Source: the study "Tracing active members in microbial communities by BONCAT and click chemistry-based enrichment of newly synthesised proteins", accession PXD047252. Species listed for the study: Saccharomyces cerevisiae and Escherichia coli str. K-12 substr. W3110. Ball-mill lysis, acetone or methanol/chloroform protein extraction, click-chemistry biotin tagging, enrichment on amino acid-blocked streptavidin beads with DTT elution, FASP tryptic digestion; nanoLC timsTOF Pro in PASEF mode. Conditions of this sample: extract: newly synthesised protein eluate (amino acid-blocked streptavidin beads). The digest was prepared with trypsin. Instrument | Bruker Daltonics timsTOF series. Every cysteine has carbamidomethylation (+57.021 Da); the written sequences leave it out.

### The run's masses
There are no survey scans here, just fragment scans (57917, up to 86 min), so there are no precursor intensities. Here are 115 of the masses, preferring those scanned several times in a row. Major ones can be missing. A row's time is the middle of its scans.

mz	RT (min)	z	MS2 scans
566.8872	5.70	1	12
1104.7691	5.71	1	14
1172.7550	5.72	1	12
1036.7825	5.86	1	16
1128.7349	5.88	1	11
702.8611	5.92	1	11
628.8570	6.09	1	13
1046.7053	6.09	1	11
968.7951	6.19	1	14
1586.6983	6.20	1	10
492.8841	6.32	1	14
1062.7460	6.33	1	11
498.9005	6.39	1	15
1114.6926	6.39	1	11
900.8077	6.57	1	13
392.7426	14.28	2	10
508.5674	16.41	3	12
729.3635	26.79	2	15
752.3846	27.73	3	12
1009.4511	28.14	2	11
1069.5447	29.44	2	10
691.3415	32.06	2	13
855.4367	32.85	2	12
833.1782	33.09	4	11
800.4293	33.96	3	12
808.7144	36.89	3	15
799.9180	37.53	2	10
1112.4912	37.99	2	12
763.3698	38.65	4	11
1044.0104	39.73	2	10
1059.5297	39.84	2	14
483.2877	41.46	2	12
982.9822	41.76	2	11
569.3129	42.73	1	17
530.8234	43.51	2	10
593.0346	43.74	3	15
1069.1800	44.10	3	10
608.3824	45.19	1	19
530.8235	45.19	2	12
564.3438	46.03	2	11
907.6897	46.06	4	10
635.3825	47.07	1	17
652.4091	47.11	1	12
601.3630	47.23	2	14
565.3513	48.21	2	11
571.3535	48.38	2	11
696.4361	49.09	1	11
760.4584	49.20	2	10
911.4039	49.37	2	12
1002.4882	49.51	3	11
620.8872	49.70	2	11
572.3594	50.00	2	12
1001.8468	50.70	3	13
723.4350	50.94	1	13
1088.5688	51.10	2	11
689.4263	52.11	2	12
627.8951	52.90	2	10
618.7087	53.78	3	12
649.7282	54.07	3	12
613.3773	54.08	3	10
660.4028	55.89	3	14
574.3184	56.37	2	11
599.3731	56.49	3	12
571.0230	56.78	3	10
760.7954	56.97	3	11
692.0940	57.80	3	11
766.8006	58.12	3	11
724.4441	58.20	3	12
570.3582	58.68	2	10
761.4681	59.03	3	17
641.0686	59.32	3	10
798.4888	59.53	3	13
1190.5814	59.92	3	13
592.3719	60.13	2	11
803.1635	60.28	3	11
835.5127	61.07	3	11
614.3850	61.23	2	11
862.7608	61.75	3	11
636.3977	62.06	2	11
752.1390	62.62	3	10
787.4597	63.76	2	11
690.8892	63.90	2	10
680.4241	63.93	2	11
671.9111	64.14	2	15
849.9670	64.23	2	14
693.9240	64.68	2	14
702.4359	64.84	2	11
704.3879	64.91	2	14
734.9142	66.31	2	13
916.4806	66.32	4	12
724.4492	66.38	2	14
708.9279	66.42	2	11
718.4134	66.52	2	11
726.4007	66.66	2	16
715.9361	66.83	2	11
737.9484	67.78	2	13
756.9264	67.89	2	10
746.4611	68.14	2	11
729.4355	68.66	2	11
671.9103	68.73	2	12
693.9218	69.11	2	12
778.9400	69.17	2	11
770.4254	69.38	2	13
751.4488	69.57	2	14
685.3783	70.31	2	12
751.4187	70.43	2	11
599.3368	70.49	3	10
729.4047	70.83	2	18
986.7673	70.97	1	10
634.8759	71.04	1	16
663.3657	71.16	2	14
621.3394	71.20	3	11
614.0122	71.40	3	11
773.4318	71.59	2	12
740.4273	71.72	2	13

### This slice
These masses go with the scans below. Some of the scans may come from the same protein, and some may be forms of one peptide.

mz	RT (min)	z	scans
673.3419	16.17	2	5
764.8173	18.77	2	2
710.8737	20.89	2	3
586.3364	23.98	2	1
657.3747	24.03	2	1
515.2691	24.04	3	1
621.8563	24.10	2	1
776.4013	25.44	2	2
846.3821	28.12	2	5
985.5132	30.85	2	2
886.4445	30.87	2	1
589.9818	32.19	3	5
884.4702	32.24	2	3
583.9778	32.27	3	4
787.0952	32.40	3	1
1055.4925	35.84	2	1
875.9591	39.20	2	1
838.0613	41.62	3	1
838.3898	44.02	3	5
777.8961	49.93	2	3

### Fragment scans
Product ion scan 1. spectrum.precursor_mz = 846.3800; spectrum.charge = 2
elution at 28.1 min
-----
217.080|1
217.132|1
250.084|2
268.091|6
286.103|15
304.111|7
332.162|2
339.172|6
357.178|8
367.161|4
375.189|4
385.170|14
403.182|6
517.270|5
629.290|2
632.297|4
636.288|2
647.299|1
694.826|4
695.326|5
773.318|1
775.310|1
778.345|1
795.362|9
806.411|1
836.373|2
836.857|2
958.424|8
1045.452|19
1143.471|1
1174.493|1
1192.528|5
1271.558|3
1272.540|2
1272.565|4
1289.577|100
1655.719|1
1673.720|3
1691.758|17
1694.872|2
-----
Shortlist: {"ESSVPFSYYDNQQK": 0.99}
Protein: Glutamate/aspartate import solute-binding protein (gltI, P37902)
Labelled peaks:
ion	m/z
b2	217.080
b3-18	286.103
b3	304.111
internal-PFS	332.162
a4	375.189
b4-18	385.170
b4	403.182
y4	517.270
b6-18	629.290
y5	632.297
y10-18^2+	636.288
b6	647.299
y11^2+	694.826
y11^2+ isotope	695.326
y6-17	778.345
y6	795.362
y7	958.424
y8	1045.452
y9	1192.528
y10-18	1271.558
y10-17	1272.565
y10	1289.577
parent	1691.758

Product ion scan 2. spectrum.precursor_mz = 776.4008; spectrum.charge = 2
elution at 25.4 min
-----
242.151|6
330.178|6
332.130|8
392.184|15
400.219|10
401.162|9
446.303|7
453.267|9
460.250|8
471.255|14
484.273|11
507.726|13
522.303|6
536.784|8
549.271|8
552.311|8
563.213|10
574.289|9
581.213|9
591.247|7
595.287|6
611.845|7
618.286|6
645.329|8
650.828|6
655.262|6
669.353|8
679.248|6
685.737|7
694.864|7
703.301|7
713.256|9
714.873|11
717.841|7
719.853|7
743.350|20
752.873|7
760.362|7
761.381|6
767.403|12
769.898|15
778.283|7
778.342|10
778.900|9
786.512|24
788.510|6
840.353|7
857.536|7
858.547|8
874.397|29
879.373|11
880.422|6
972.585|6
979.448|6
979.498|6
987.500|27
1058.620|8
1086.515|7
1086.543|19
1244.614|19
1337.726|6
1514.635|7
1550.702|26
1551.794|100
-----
Shortlist: {"SQDYSNAIVEAVKK": 0.80, "other": 0.20}
Protein: Glutamate/aspartate import solute-binding protein (gltI, P37902), if the peptide is right
Labelled peaks:
ion	m/z
b5	581.213
y8	857.536
b8	879.373
y10	1058.620
parent	1551.794

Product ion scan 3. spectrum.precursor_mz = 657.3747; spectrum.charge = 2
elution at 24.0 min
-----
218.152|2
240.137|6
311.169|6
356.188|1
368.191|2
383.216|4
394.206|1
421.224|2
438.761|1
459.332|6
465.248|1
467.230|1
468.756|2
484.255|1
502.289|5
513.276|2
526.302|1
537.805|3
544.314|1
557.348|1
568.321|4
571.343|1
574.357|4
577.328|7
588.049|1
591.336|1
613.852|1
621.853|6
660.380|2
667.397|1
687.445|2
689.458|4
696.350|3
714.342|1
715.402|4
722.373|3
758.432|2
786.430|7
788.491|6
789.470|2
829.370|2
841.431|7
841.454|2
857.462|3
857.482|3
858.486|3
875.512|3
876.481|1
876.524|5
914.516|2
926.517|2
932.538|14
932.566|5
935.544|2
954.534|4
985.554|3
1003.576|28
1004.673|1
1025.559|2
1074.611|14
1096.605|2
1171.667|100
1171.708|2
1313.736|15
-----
Shortlist: {"AAPAAGSTLDKIAK": 0.99}
Protein: Glutamate/aspartate import solute-binding protein (gltI, P37902)
Labelled peaks:
ion	m/z
y2	218.152
b3	240.137
b4	311.169
b6-18	421.224
y4	459.332
y10^2+	502.289
y11^2+	537.805
y5	574.357
y12-18^2+	577.328
y13^2+	621.853
y6	687.445
b9-18	722.373
y7	788.491
y8-17	858.486
y8	875.512
y9-18	914.516
y9	932.538
y10-18	985.554
y10	1003.576
y11	1074.611
b12	1096.605
y12	1171.667
parent	1313.736

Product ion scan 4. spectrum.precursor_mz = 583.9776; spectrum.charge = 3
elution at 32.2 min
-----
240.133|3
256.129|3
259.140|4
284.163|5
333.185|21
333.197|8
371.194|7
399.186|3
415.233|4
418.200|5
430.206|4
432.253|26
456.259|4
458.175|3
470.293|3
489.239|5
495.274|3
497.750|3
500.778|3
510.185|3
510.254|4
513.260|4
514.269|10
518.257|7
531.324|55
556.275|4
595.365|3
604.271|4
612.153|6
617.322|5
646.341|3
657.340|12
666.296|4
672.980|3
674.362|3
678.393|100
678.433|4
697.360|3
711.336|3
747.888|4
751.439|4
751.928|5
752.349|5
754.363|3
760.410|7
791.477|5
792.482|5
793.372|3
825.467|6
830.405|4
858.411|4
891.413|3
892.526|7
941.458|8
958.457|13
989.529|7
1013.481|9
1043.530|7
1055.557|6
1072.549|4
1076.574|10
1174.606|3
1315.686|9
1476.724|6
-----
Shortlist: {"QKQAAFSD(-h2o)TIFVVGTR": 0.75, "QKQAAFS(-h2o)DTIFVVGTR": 0.05, "QKQAAFSDT(-h2o)IFVVGTR": 0.05}
Protein: Glutamate/aspartate import solute-binding protein (gltI, P37902)
Labelled peaks (first sequence):
ion	m/z
b2-17	240.133
y2-17	259.140
y3	333.185
internal-SD(-h2o)TI	399.186
y4-17	415.233
y4	432.253
b4	456.259
y9^2+	495.274
y5	531.324
b6-17	657.340
b6	674.362
y6	678.393
y7	791.477
y7 isotope	792.482
b8	858.411
y8	892.526
b10	1072.549
y10	1076.574

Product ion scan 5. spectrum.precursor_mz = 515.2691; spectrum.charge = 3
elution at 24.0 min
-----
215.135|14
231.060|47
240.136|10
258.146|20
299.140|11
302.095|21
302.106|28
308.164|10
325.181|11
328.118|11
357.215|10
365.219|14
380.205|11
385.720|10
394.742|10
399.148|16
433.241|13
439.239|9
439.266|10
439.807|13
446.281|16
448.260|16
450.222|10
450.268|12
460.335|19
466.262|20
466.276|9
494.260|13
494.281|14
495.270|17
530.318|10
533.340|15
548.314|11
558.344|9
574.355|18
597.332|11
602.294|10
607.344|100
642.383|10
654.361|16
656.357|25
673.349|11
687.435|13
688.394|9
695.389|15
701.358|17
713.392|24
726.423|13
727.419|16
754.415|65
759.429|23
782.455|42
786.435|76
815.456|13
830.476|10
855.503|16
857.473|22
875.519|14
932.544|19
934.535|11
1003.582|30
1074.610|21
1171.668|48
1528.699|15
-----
Against scan 3, the neutral mass is about 230.05 Da heavier. The peaks in common include that scan's y5, y6, y8, y9, y10, y11 and y12.
Shortlist: {"DDAAPAAGSTLDKIAK": 0.99}
Protein: Glutamate/aspartate import solute-binding protein (gltI, P37902)
Labelled peaks:
ion	m/z
b2	231.060
b3	302.095
y7^2+	394.742
y5	574.355
y6	687.435
y8	875.519
y9	932.544
y10	1003.582
y11	1074.610
y12	1171.668

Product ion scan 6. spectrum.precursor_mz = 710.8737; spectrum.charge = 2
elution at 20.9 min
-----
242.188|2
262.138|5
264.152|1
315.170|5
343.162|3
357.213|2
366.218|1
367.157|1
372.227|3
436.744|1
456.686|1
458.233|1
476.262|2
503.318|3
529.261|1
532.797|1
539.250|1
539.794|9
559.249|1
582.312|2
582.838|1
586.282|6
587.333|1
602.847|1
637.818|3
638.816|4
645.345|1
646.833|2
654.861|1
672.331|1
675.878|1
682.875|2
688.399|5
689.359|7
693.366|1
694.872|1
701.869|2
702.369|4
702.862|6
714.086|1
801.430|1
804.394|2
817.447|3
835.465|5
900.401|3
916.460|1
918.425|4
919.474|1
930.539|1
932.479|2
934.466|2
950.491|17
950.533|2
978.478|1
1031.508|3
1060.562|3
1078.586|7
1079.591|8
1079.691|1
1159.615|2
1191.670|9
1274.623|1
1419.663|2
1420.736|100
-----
Shortlist: {"GGDIKDFANLKDK": 0.99}
Protein: Glutamate/aspartate import solute-binding protein (gltI, P37902)
Labelled peaks:
ion	m/z
y2	262.138
b4	343.162
internal-DIK	357.213
y3-18	372.227
y4	503.318
y9^2+	539.794
b6	586.282
y10-18^2+	587.333
b12^2+	637.818
y11-17^2+	645.345
y6	688.399
parent-18^2+	701.869
parent-17^2+	702.369
b8	804.394
y7-18	817.447
y7	835.465
b9	918.425
y8-18	932.479
y8	950.491
b10	1031.508
y9-18	1060.562
y9	1078.586
y9 isotope	1079.591
b11	1159.615
y10	1191.670
b12	1274.623
parent	1420.736

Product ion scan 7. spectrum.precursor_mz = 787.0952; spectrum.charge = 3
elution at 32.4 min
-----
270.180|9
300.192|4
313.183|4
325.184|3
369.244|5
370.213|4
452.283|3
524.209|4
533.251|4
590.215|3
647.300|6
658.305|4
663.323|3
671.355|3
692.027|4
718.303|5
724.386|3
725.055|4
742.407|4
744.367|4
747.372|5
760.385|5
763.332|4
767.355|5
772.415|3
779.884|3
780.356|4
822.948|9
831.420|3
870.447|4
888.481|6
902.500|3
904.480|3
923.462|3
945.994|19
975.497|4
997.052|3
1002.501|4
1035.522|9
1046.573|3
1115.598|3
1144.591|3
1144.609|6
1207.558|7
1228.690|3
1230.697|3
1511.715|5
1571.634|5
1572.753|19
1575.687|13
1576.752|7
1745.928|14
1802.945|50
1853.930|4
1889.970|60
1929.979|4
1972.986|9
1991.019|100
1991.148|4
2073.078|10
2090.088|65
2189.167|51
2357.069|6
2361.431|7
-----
Shortlist: {"AVVVTSGTTSEVLLNKLNEEQK": 0.99}
Protein: Glutamate/aspartate import solute-binding protein (gltI, P37902)
Labelled peaks:
ion	m/z
b3	270.180
internal-VVT	300.192
b4	369.244
b5-18	452.283
y4	533.251
y5	647.300
y6	760.385
y13^2+	772.415
y14^2+	822.948
y7	888.481
y9	1115.598
y21^2+	1144.609
y10	1228.690
y15	1745.928
y16	1802.945
y17	1889.970
y18-18	1972.986
y18	1991.019
y19-17	2073.078
y19	2090.088
y20	2189.167

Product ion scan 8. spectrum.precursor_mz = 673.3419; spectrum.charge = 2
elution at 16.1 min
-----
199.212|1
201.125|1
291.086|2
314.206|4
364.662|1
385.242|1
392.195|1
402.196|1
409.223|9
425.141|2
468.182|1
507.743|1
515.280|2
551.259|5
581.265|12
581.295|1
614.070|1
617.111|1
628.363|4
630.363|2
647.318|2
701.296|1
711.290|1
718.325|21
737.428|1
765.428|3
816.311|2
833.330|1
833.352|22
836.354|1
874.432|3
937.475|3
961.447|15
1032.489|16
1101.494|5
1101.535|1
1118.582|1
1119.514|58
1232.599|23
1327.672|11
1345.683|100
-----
Shortlist: {"IISAKDHGDSFR": 0.99}
Protein: Glutamate/aspartate import solute-binding protein (gltI, P37902)
Labelled peaks:
ion	m/z
internal-IS	201.125
b3	314.206
b4	385.242
y3-17	392.195
internal-SAKD	402.196
y3	409.223
internal-DHGD	425.141
y9-18^2+	507.743
y10-18^2+	551.259
y5	581.265
b6	628.363
y6-17	701.296
y6	718.325
a7	737.428
b7	765.428
y7-17	816.311
y7	833.352
b9	937.475
y8	961.447
y9	1032.489
y10-18	1101.494
y10	1119.514
y11	1232.599
parent	1345.683

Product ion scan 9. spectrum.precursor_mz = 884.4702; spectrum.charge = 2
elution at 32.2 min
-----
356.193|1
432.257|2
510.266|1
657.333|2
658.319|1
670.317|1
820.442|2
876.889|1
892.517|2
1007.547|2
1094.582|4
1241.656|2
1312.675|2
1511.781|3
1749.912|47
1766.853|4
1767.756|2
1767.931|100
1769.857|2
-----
Shortlist: {"QKQAAFSDTIFVVGTR": 0.90}
Protein: Glutamate/aspartate import solute-binding protein (gltI, P37902)
Labelled peaks:
ion	m/z
y4	432.257
b5-17	510.266
b6-17	657.333
y15^2+	820.442
y8	892.517
y9	1007.547
y10	1094.582
y11	1241.656
y12	1312.675
y14	1511.781
parent	1767.931

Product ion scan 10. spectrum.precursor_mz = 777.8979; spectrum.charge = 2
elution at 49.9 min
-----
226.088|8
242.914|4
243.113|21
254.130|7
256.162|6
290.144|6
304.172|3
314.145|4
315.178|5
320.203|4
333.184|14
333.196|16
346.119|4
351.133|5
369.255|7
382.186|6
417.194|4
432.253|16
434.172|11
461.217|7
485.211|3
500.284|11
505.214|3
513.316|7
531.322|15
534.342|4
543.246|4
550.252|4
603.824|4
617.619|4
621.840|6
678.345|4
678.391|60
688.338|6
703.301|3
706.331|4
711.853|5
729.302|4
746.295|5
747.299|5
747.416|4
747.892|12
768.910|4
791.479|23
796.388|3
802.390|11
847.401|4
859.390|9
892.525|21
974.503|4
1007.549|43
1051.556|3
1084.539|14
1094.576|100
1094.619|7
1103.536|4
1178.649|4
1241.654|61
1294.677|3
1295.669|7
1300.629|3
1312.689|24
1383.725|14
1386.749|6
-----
Against scan 9, this peptide measures about 213.14 Da lighter. Recurring here: that scan's y4, y8, y9, y10, y11 and y12.
Shortlist: {"(carb)-QAAFSDTIFVVGTR": 0.90}
Protein: Glutamate/aspartate import solute-binding protein (gltI, P37902)
Labelled peaks:
ion	m/z
b2	243.113
b3	314.145
y3-18	315.178
y3	333.184
internal-SDTI	417.194
y4	432.253
b4	461.217
y5-18	513.316
y5	531.322
y6	678.391
b7-17	747.299
y7	791.479
b8-18	859.390
y8	892.525
y9	1007.549
y10	1094.576
y11	1241.654
y12-18	1294.677
y12-17	1295.669
y12	1312.689
y13	1383.725

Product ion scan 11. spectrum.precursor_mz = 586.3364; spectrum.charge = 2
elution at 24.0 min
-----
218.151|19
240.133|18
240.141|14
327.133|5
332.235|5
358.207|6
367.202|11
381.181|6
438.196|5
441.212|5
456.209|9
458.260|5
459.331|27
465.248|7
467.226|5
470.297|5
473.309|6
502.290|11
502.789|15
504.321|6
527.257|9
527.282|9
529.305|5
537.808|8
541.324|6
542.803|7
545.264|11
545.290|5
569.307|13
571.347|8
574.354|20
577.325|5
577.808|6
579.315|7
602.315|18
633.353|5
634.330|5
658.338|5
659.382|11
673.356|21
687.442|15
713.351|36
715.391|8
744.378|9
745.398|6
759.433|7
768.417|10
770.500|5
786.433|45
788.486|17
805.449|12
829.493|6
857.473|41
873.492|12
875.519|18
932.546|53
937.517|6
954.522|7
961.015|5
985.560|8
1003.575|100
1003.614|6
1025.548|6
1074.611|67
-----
Relative to scan 3, this peptide measures about 142.08 Da lighter. Recurring here: scan 3's y6, y7, y8, y9, y10, y10^2+, y11 and y11^2+. Shifted by that mass: that scan's b12 to 954.522 (b10 here).
Shortlist: {"PAAGSTLDKIAK": 0.99}
Protein: Glutamate/aspartate import solute-binding protein (gltI, P37902)
Labelled peaks:
ion	m/z
y2	218.151
b3	240.133
y9-17^2+	458.260
y4	459.331
b6-18	467.226
internal-LDKI	470.297
y10^2+	502.290
y11^2+	537.808
y5	574.354
parent-18^2+	577.325
y6	687.442
b8	713.351
y7	788.486
y8	875.519
y9	932.546
b10	954.522
y10-18	985.560
y10	1003.575
b11	1025.548
y11	1074.611

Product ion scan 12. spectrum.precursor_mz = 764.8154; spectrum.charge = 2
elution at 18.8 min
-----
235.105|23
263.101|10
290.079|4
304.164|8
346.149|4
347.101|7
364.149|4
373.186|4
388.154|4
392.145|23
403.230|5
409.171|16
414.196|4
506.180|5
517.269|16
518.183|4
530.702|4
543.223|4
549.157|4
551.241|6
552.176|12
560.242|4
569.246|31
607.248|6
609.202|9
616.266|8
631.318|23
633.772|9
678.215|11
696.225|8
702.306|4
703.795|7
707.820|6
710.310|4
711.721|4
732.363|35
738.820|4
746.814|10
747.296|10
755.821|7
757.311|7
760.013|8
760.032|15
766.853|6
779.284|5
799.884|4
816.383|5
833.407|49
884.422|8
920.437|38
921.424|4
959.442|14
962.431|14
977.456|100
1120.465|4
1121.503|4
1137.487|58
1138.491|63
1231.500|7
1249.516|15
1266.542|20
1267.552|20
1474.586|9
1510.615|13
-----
Shortlist: {"DFECGSTTNNVER": 0.99}
Protein: Glutamate/aspartate import solute-binding protein (gltI, P37902)
Labelled peaks:
ion	m/z
a2	235.105
b2	263.101
internal-EC	290.079
y2	304.164
internal-ECG	347.101
a3	364.149
b3	392.145
y3	403.230
y4	517.269
b4	552.176
y10-18^2+	560.242
y10^2+	569.246
b5	609.202
y5	631.318
y11^2+	633.772
b6-18	678.215
b6	696.225
y6	732.363
parent-18^2+	755.821
y7-17	816.383
y7	833.407
y8	920.437
y9-18	959.442
y9	977.456
y10-17	1120.465
y10	1137.487
y10 isotope	1138.491
y11-17	1249.516
y11	1266.542
y11 isotope	1267.552

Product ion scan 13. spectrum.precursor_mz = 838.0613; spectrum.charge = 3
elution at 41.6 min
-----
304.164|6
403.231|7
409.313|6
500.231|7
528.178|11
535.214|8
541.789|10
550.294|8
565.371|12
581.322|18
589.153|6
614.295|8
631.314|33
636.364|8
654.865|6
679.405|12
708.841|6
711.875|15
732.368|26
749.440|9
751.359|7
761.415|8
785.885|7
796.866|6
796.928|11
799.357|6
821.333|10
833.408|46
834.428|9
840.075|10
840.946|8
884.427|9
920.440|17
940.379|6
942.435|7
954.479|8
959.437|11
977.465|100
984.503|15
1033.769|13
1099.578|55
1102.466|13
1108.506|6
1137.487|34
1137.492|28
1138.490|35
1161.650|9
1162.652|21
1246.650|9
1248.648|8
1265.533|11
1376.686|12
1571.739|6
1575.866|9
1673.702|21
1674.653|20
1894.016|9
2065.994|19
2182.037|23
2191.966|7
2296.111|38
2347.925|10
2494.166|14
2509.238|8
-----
Against scan 12, the neutral mass is about 983.55 Da heavier. The peaks in common include that scan's y2, y3, y5, y6, y7, y8, y9 and y10. Shifted by that mass: scan 12's b2 to 1246.650 (b11 here).
Shortlist: {"IPLLQNGTFDFECGSTTNNVER": 0.99}
Protein: Glutamate/aspartate import solute-binding protein (gltI, P37902)
Labelled peaks:
ion	m/z
y2	304.164
y3	403.231
b5	565.371
y5-17	614.295
y5	631.314
b6	679.405
y6	732.368
y7	833.408
y8	920.440
y9-18	959.437
y9	977.465
b10	1099.578
y10	1137.492
y10 isotope	1138.490
b11	1246.650
b20-17	2191.966

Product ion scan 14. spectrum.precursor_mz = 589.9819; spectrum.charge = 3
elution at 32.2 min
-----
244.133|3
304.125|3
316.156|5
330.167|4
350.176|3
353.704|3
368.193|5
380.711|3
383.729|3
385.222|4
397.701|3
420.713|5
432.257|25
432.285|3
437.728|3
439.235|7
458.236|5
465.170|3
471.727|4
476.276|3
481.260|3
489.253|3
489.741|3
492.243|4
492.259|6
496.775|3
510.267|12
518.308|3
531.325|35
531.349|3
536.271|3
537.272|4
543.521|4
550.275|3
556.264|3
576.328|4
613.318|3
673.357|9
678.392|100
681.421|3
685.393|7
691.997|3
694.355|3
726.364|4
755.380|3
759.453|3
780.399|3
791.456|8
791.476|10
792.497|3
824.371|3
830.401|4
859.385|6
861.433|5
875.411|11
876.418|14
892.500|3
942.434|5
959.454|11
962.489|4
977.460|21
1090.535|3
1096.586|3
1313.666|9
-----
Compared with scan 10, the neutral mass is about 213.14 Da heavier. The peaks in common include that scan's y4, y5, y6 and y7.
Shortlist: {"QKQAAFSDTIFVVGTR": 0.90}
Protein: Glutamate/aspartate import solute-binding protein (gltI, P37902)
Labelled peaks:
ion	m/z
internal-DTI	330.167
b3-17	368.193
b3	385.222
y4	432.257
b4-17	439.235
b5-17	510.267
y5	531.325
b10-17^2+	537.272
y6	678.392
y7	791.476
b8-17	859.385
b8	876.418
b9-18	959.454
b9	977.460

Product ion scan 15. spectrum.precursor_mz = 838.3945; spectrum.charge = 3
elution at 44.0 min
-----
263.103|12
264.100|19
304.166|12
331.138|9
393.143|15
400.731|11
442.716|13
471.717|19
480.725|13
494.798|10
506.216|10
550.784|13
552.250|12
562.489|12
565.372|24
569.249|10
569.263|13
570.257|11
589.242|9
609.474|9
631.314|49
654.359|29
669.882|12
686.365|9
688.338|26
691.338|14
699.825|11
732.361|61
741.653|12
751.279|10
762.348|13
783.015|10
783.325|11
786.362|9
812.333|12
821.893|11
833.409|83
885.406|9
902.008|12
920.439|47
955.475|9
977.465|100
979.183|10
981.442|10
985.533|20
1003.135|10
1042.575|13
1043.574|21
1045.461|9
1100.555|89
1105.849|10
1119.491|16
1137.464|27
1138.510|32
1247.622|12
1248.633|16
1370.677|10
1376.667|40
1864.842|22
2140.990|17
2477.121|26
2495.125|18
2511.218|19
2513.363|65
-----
Compared with scan 13, this peptide measures about 1.00 Da heavier. Shared peaks include scan 13's b5, y5, y6, y7, y8 and y9. Shifted by that mass: that scan's b10 to 1100.555, b11 to 1247.622.
Shortlist: {"IPLLQN(deam)GTFDFECGSTTNNVER": 0.90}
Protein: Glutamate/aspartate import solute-binding protein (gltI, P37902)
Labelled peaks:
ion	m/z
internal-FD	263.103
y9-17^2+	480.725
b5	565.372
y10^2+	569.249
y5	631.314
y6	732.361
y7	833.409
y8	920.439
y9	977.465
b9	985.533
b10	1100.555
y10-18	1119.491
b11	1247.622
b11 isotope	1248.633
b12	1376.667
b17-18	1864.842

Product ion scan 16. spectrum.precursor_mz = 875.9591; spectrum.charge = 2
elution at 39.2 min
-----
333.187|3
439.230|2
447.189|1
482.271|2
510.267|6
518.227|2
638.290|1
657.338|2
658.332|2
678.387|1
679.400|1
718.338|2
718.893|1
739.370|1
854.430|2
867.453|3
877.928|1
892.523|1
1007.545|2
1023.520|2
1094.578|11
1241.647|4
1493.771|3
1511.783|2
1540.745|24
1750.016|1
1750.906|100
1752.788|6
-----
Relative to scan 9, this peptide measures about 17.02 Da lighter. Shared peaks include scan 9's y8, y9, y10, y11 and y14.
Shortlist: {"(pyro)-QKQAAFSDTIFVVGTR": 0.99}
Protein: Glutamate/aspartate import solute-binding protein (gltI, P37902)
Labelled peaks:
ion	m/z
y3	333.187
b4	439.230
a5	482.271
b5	510.267
b6	657.338
y6	678.387
parent-17^2+	867.453
y8	892.523
y9	1007.545
y10	1094.578
y11	1241.647
y14-18	1493.771
y14	1511.783
parent	1750.906

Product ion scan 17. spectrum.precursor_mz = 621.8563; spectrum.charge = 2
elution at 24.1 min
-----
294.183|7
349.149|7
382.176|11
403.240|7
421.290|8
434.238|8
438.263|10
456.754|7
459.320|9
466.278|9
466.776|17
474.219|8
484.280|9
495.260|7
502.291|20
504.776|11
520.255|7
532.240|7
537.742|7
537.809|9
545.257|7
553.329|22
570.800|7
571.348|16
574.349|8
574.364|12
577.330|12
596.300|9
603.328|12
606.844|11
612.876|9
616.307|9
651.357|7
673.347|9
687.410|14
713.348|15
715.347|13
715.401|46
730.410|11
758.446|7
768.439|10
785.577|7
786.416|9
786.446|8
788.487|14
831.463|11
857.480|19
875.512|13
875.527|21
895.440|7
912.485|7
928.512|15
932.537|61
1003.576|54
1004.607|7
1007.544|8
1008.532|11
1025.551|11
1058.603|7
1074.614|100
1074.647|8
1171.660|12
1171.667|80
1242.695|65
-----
Relative to scan 3, this peptide measures about 71.04 Da lighter. The peaks in common include scan 3's y7, y8, y9, y10, y10^2+, y11, y11^2+ and y12. Moved by the same mass: that scan's b12 to 1025.551 (b11 here).
Shortlist: {"APAAGSTLDKIAK": 0.99}
Protein: Glutamate/aspartate import solute-binding protein (gltI, P37902)
Labelled peaks:
ion	m/z
y8^2+	438.263
y4	459.320
y9^2+	466.776
y10^2+	502.291
b11-17^2+	504.776
y11^2+	537.809
y5	574.349
y12-18^2+	577.330
y7	788.487
y8	875.512
b10-17	895.440
b10	912.485
y9	932.537
y10	1003.576
b11-18	1007.544
b11-17	1008.532
b11	1025.551
y11	1074.614
y12	1171.667
parent	1242.695

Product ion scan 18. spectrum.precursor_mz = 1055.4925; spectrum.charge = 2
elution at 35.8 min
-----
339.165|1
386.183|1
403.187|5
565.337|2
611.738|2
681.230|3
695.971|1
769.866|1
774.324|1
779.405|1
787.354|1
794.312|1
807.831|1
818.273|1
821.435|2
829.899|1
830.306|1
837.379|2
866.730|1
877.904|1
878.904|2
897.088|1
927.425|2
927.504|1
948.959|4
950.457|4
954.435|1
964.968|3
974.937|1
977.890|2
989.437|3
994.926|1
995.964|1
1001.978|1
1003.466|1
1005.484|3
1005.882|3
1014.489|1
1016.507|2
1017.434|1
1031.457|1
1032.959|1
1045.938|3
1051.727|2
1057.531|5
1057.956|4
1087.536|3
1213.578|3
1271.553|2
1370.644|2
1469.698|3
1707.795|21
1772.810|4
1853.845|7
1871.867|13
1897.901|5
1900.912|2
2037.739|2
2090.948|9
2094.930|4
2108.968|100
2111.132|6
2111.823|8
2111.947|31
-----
Compared with scan 1, this peptide measures about 418.22 Da heavier. The peaks in common include that scan's b4. Shifted by that mass: that scan's y6 to 1213.578 (y10 here), y10 to 1707.795 (y14 here).
Shortlist: {"ESSVPFSYYDNQQKVVGY": 0.70, "other": 0.30}
Protein: Glutamate/aspartate import solute-binding protein (gltI, P37902), if the peptide is right
Labelled peaks:
ion	m/z
b4	403.187
y5	565.337
b14^2+	837.379
b15-18^2+	877.904
b16-18^2+	927.425
b17^2+	964.968
y10	1213.578
y14	1707.795
b15	1772.810
b16-18	1853.845
b16	1871.867

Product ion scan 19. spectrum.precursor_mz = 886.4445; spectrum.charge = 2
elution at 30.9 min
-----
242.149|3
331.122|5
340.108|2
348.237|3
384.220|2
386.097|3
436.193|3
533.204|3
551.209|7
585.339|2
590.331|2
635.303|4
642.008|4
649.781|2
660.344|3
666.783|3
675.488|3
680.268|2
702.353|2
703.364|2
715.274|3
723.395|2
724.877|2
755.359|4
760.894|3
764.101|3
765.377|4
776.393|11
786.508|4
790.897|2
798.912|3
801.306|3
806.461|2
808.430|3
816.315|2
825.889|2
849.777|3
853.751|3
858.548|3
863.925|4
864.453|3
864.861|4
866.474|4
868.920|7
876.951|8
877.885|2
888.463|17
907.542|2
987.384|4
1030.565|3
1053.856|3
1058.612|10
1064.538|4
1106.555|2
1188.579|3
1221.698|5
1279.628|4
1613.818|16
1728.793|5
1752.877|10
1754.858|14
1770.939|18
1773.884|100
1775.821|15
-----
Shortlist: {"GYSQDYSNAIVEAVKK": 0.80, "other": 0.20}
Protein: Glutamate/aspartate import solute-binding protein (gltI, P37902), if the peptide is right
Labelled peaks:
ion	m/z
b5-18	533.204
b5	551.209
y12-17^2+	660.344
y14^2+	776.393
y7	786.508
b7	801.306
y10	1058.612
y11	1221.698

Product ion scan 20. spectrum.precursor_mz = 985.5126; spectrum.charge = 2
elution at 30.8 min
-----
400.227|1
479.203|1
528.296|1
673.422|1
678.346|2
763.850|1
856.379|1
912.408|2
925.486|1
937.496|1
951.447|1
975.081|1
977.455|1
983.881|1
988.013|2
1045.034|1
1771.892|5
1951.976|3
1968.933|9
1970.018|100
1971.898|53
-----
Shortlist: {"VVGYSQDYSNAIVEAVKK": 0.60, "other": 0.40}
Protein: Glutamate/aspartate import solute-binding protein (gltI, P37902), if the peptide is right
Labelled peaks:
ion	m/z
y6	673.422
b8	912.408
y16	1771.892
parent	1970.018

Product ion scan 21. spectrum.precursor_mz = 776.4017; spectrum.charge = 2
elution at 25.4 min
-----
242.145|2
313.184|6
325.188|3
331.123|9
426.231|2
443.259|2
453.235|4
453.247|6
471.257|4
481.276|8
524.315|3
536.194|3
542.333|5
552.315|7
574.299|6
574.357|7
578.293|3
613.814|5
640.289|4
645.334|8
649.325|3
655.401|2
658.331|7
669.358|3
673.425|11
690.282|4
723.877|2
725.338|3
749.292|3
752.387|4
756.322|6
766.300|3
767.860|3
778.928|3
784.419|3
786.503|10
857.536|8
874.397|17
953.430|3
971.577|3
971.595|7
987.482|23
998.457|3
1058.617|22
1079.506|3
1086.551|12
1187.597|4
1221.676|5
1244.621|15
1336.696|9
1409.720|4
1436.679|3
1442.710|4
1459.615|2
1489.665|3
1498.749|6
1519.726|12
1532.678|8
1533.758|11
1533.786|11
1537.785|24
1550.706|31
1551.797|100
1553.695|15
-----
Shortlist: {"SQDYSNAIVEAVKK": 0.99}
Protein: Glutamate/aspartate import solute-binding protein (gltI, P37902)
Labelled peaks:
ion	m/z
b3	331.123
y5	574.357
y6-18	655.401
y6	673.425
y13-18^2+	723.877
b7	766.300
y7	786.503
y8	857.536
y9	971.595
y10	1058.617
y11	1221.676
y12	1336.696
parent	1551.797

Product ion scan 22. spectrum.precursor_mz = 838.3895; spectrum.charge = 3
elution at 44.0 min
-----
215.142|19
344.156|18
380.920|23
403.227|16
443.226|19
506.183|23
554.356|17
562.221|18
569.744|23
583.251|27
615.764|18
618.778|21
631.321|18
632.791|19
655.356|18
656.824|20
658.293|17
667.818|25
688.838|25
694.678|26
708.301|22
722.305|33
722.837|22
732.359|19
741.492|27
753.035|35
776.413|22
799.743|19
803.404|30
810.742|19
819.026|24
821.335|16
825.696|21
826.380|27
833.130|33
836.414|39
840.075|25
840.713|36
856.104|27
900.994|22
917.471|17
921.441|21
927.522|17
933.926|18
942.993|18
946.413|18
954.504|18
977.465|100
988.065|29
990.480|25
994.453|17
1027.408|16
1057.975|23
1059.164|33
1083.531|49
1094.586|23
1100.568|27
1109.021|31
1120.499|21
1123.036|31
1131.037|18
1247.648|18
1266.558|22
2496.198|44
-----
Same precursor as scan 15 and at about the same time. The peaks in common include scan 15's b10, b11, y5, y6 and y9.
Shortlist: {"IPLLQN(deam)GTFDFECGSTTNNVER": 0.70, "other": 0.30}
Protein: Glutamate/aspartate import solute-binding protein (gltI, P37902), if the peptide is right
Labelled peaks:
ion	m/z
y3	403.227
y5	631.321
y6	732.359
y9	977.465
b10-17	1083.531
b10	1100.568
b11	1247.648
y11	1266.558

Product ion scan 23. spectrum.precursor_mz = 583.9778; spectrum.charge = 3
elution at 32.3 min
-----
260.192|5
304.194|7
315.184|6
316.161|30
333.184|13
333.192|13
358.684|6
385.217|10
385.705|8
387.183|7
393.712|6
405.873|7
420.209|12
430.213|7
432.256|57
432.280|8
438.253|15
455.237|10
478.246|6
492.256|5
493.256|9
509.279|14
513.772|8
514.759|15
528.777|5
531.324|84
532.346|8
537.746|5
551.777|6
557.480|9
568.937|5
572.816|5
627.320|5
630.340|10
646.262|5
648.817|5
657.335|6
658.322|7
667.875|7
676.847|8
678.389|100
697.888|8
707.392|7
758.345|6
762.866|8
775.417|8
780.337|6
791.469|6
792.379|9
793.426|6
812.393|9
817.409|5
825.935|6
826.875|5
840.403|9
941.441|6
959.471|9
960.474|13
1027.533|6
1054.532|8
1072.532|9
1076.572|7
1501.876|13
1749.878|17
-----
Shortlist: {"QKQAAFS(-h2o)DTIFVVGTR": 0.20, "QKQAAFSD(-h2o)TIFVVGTR": 0.10, "QKQAAFSDT(-h2o)IFVVGTR": 0.05, "other": 0.65}
Protein: Glutamate/aspartate import solute-binding protein (gltI, P37902), if the peptide is right
Labelled peaks (first sequence):
ion	m/z
y3-17	316.161
y3	333.184
b3	385.217
y4	432.256
b4-18	438.253
b5-18	509.279
y5	531.324
b6-17	657.335
y6	678.389
y7	791.469
b8-18	840.403
b9-18	941.441
b9	959.471
b10-18	1054.532
b10	1072.532
y10	1076.572

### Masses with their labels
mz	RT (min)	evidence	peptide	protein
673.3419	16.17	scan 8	IISAKDHGDSFR	gltI
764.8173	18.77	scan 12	DFECGSTTNNVER	gltI
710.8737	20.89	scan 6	GGDIKDFANLKDK	gltI
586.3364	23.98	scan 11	PAAGSTLDKIAK	gltI
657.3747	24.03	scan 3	AAPAAGSTLDKIAK	gltI
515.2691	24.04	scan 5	DDAAPAAGSTLDKIAK	gltI
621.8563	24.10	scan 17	APAAGSTLDKIAK	gltI
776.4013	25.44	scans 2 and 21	SQDYSNAIVEAVKK	gltI
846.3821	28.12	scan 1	ESSVPFSYYDNQQK	gltI
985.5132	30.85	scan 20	VVGYSQDYSNAIVEAVKK (uncertain)	gltI, if the peptide is right
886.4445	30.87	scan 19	GYSQDYSNAIVEAVKK (uncertain)	gltI, if the peptide is right
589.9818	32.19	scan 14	QKQAAFSDTIFVVGTR	gltI
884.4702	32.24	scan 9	QKQAAFSDTIFVVGTR	gltI
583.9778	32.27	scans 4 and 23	QKQAAFSD(-h2o)TIFVVGTR (site uncertain)	gltI
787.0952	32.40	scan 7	AVVVTSGTTSEVLLNKLNEEQK	gltI
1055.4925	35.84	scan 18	ESSVPFSYYDNQQKVVGY (uncertain)	gltI, if the peptide is right
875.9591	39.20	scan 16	(pyro)-QKQAAFSDTIFVVGTR	gltI
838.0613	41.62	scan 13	IPLLQNGTFDFECGSTTNNVER	gltI
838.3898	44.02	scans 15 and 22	IPLLQN(deam)GTFDFECGSTTNNVER	gltI
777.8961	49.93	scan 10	(carb)-QAAFSDTIFVVGTR	gltI

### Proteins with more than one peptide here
- Scans 1, 3, 4, 5, 6, 7, 8, 9, 10, 11, 12, 13, 14, 15, 16, 17 and 21: 13 peptides of Glutamate/aspartate import solute-binding protein (gltI, P37902). These scans cover residues 23-38, 48-61, 66-79, 99-136, 142-176 and 181-192 of its 302 residues. Scans 2, 18, 19, 20, 22 and 23 may belong here too.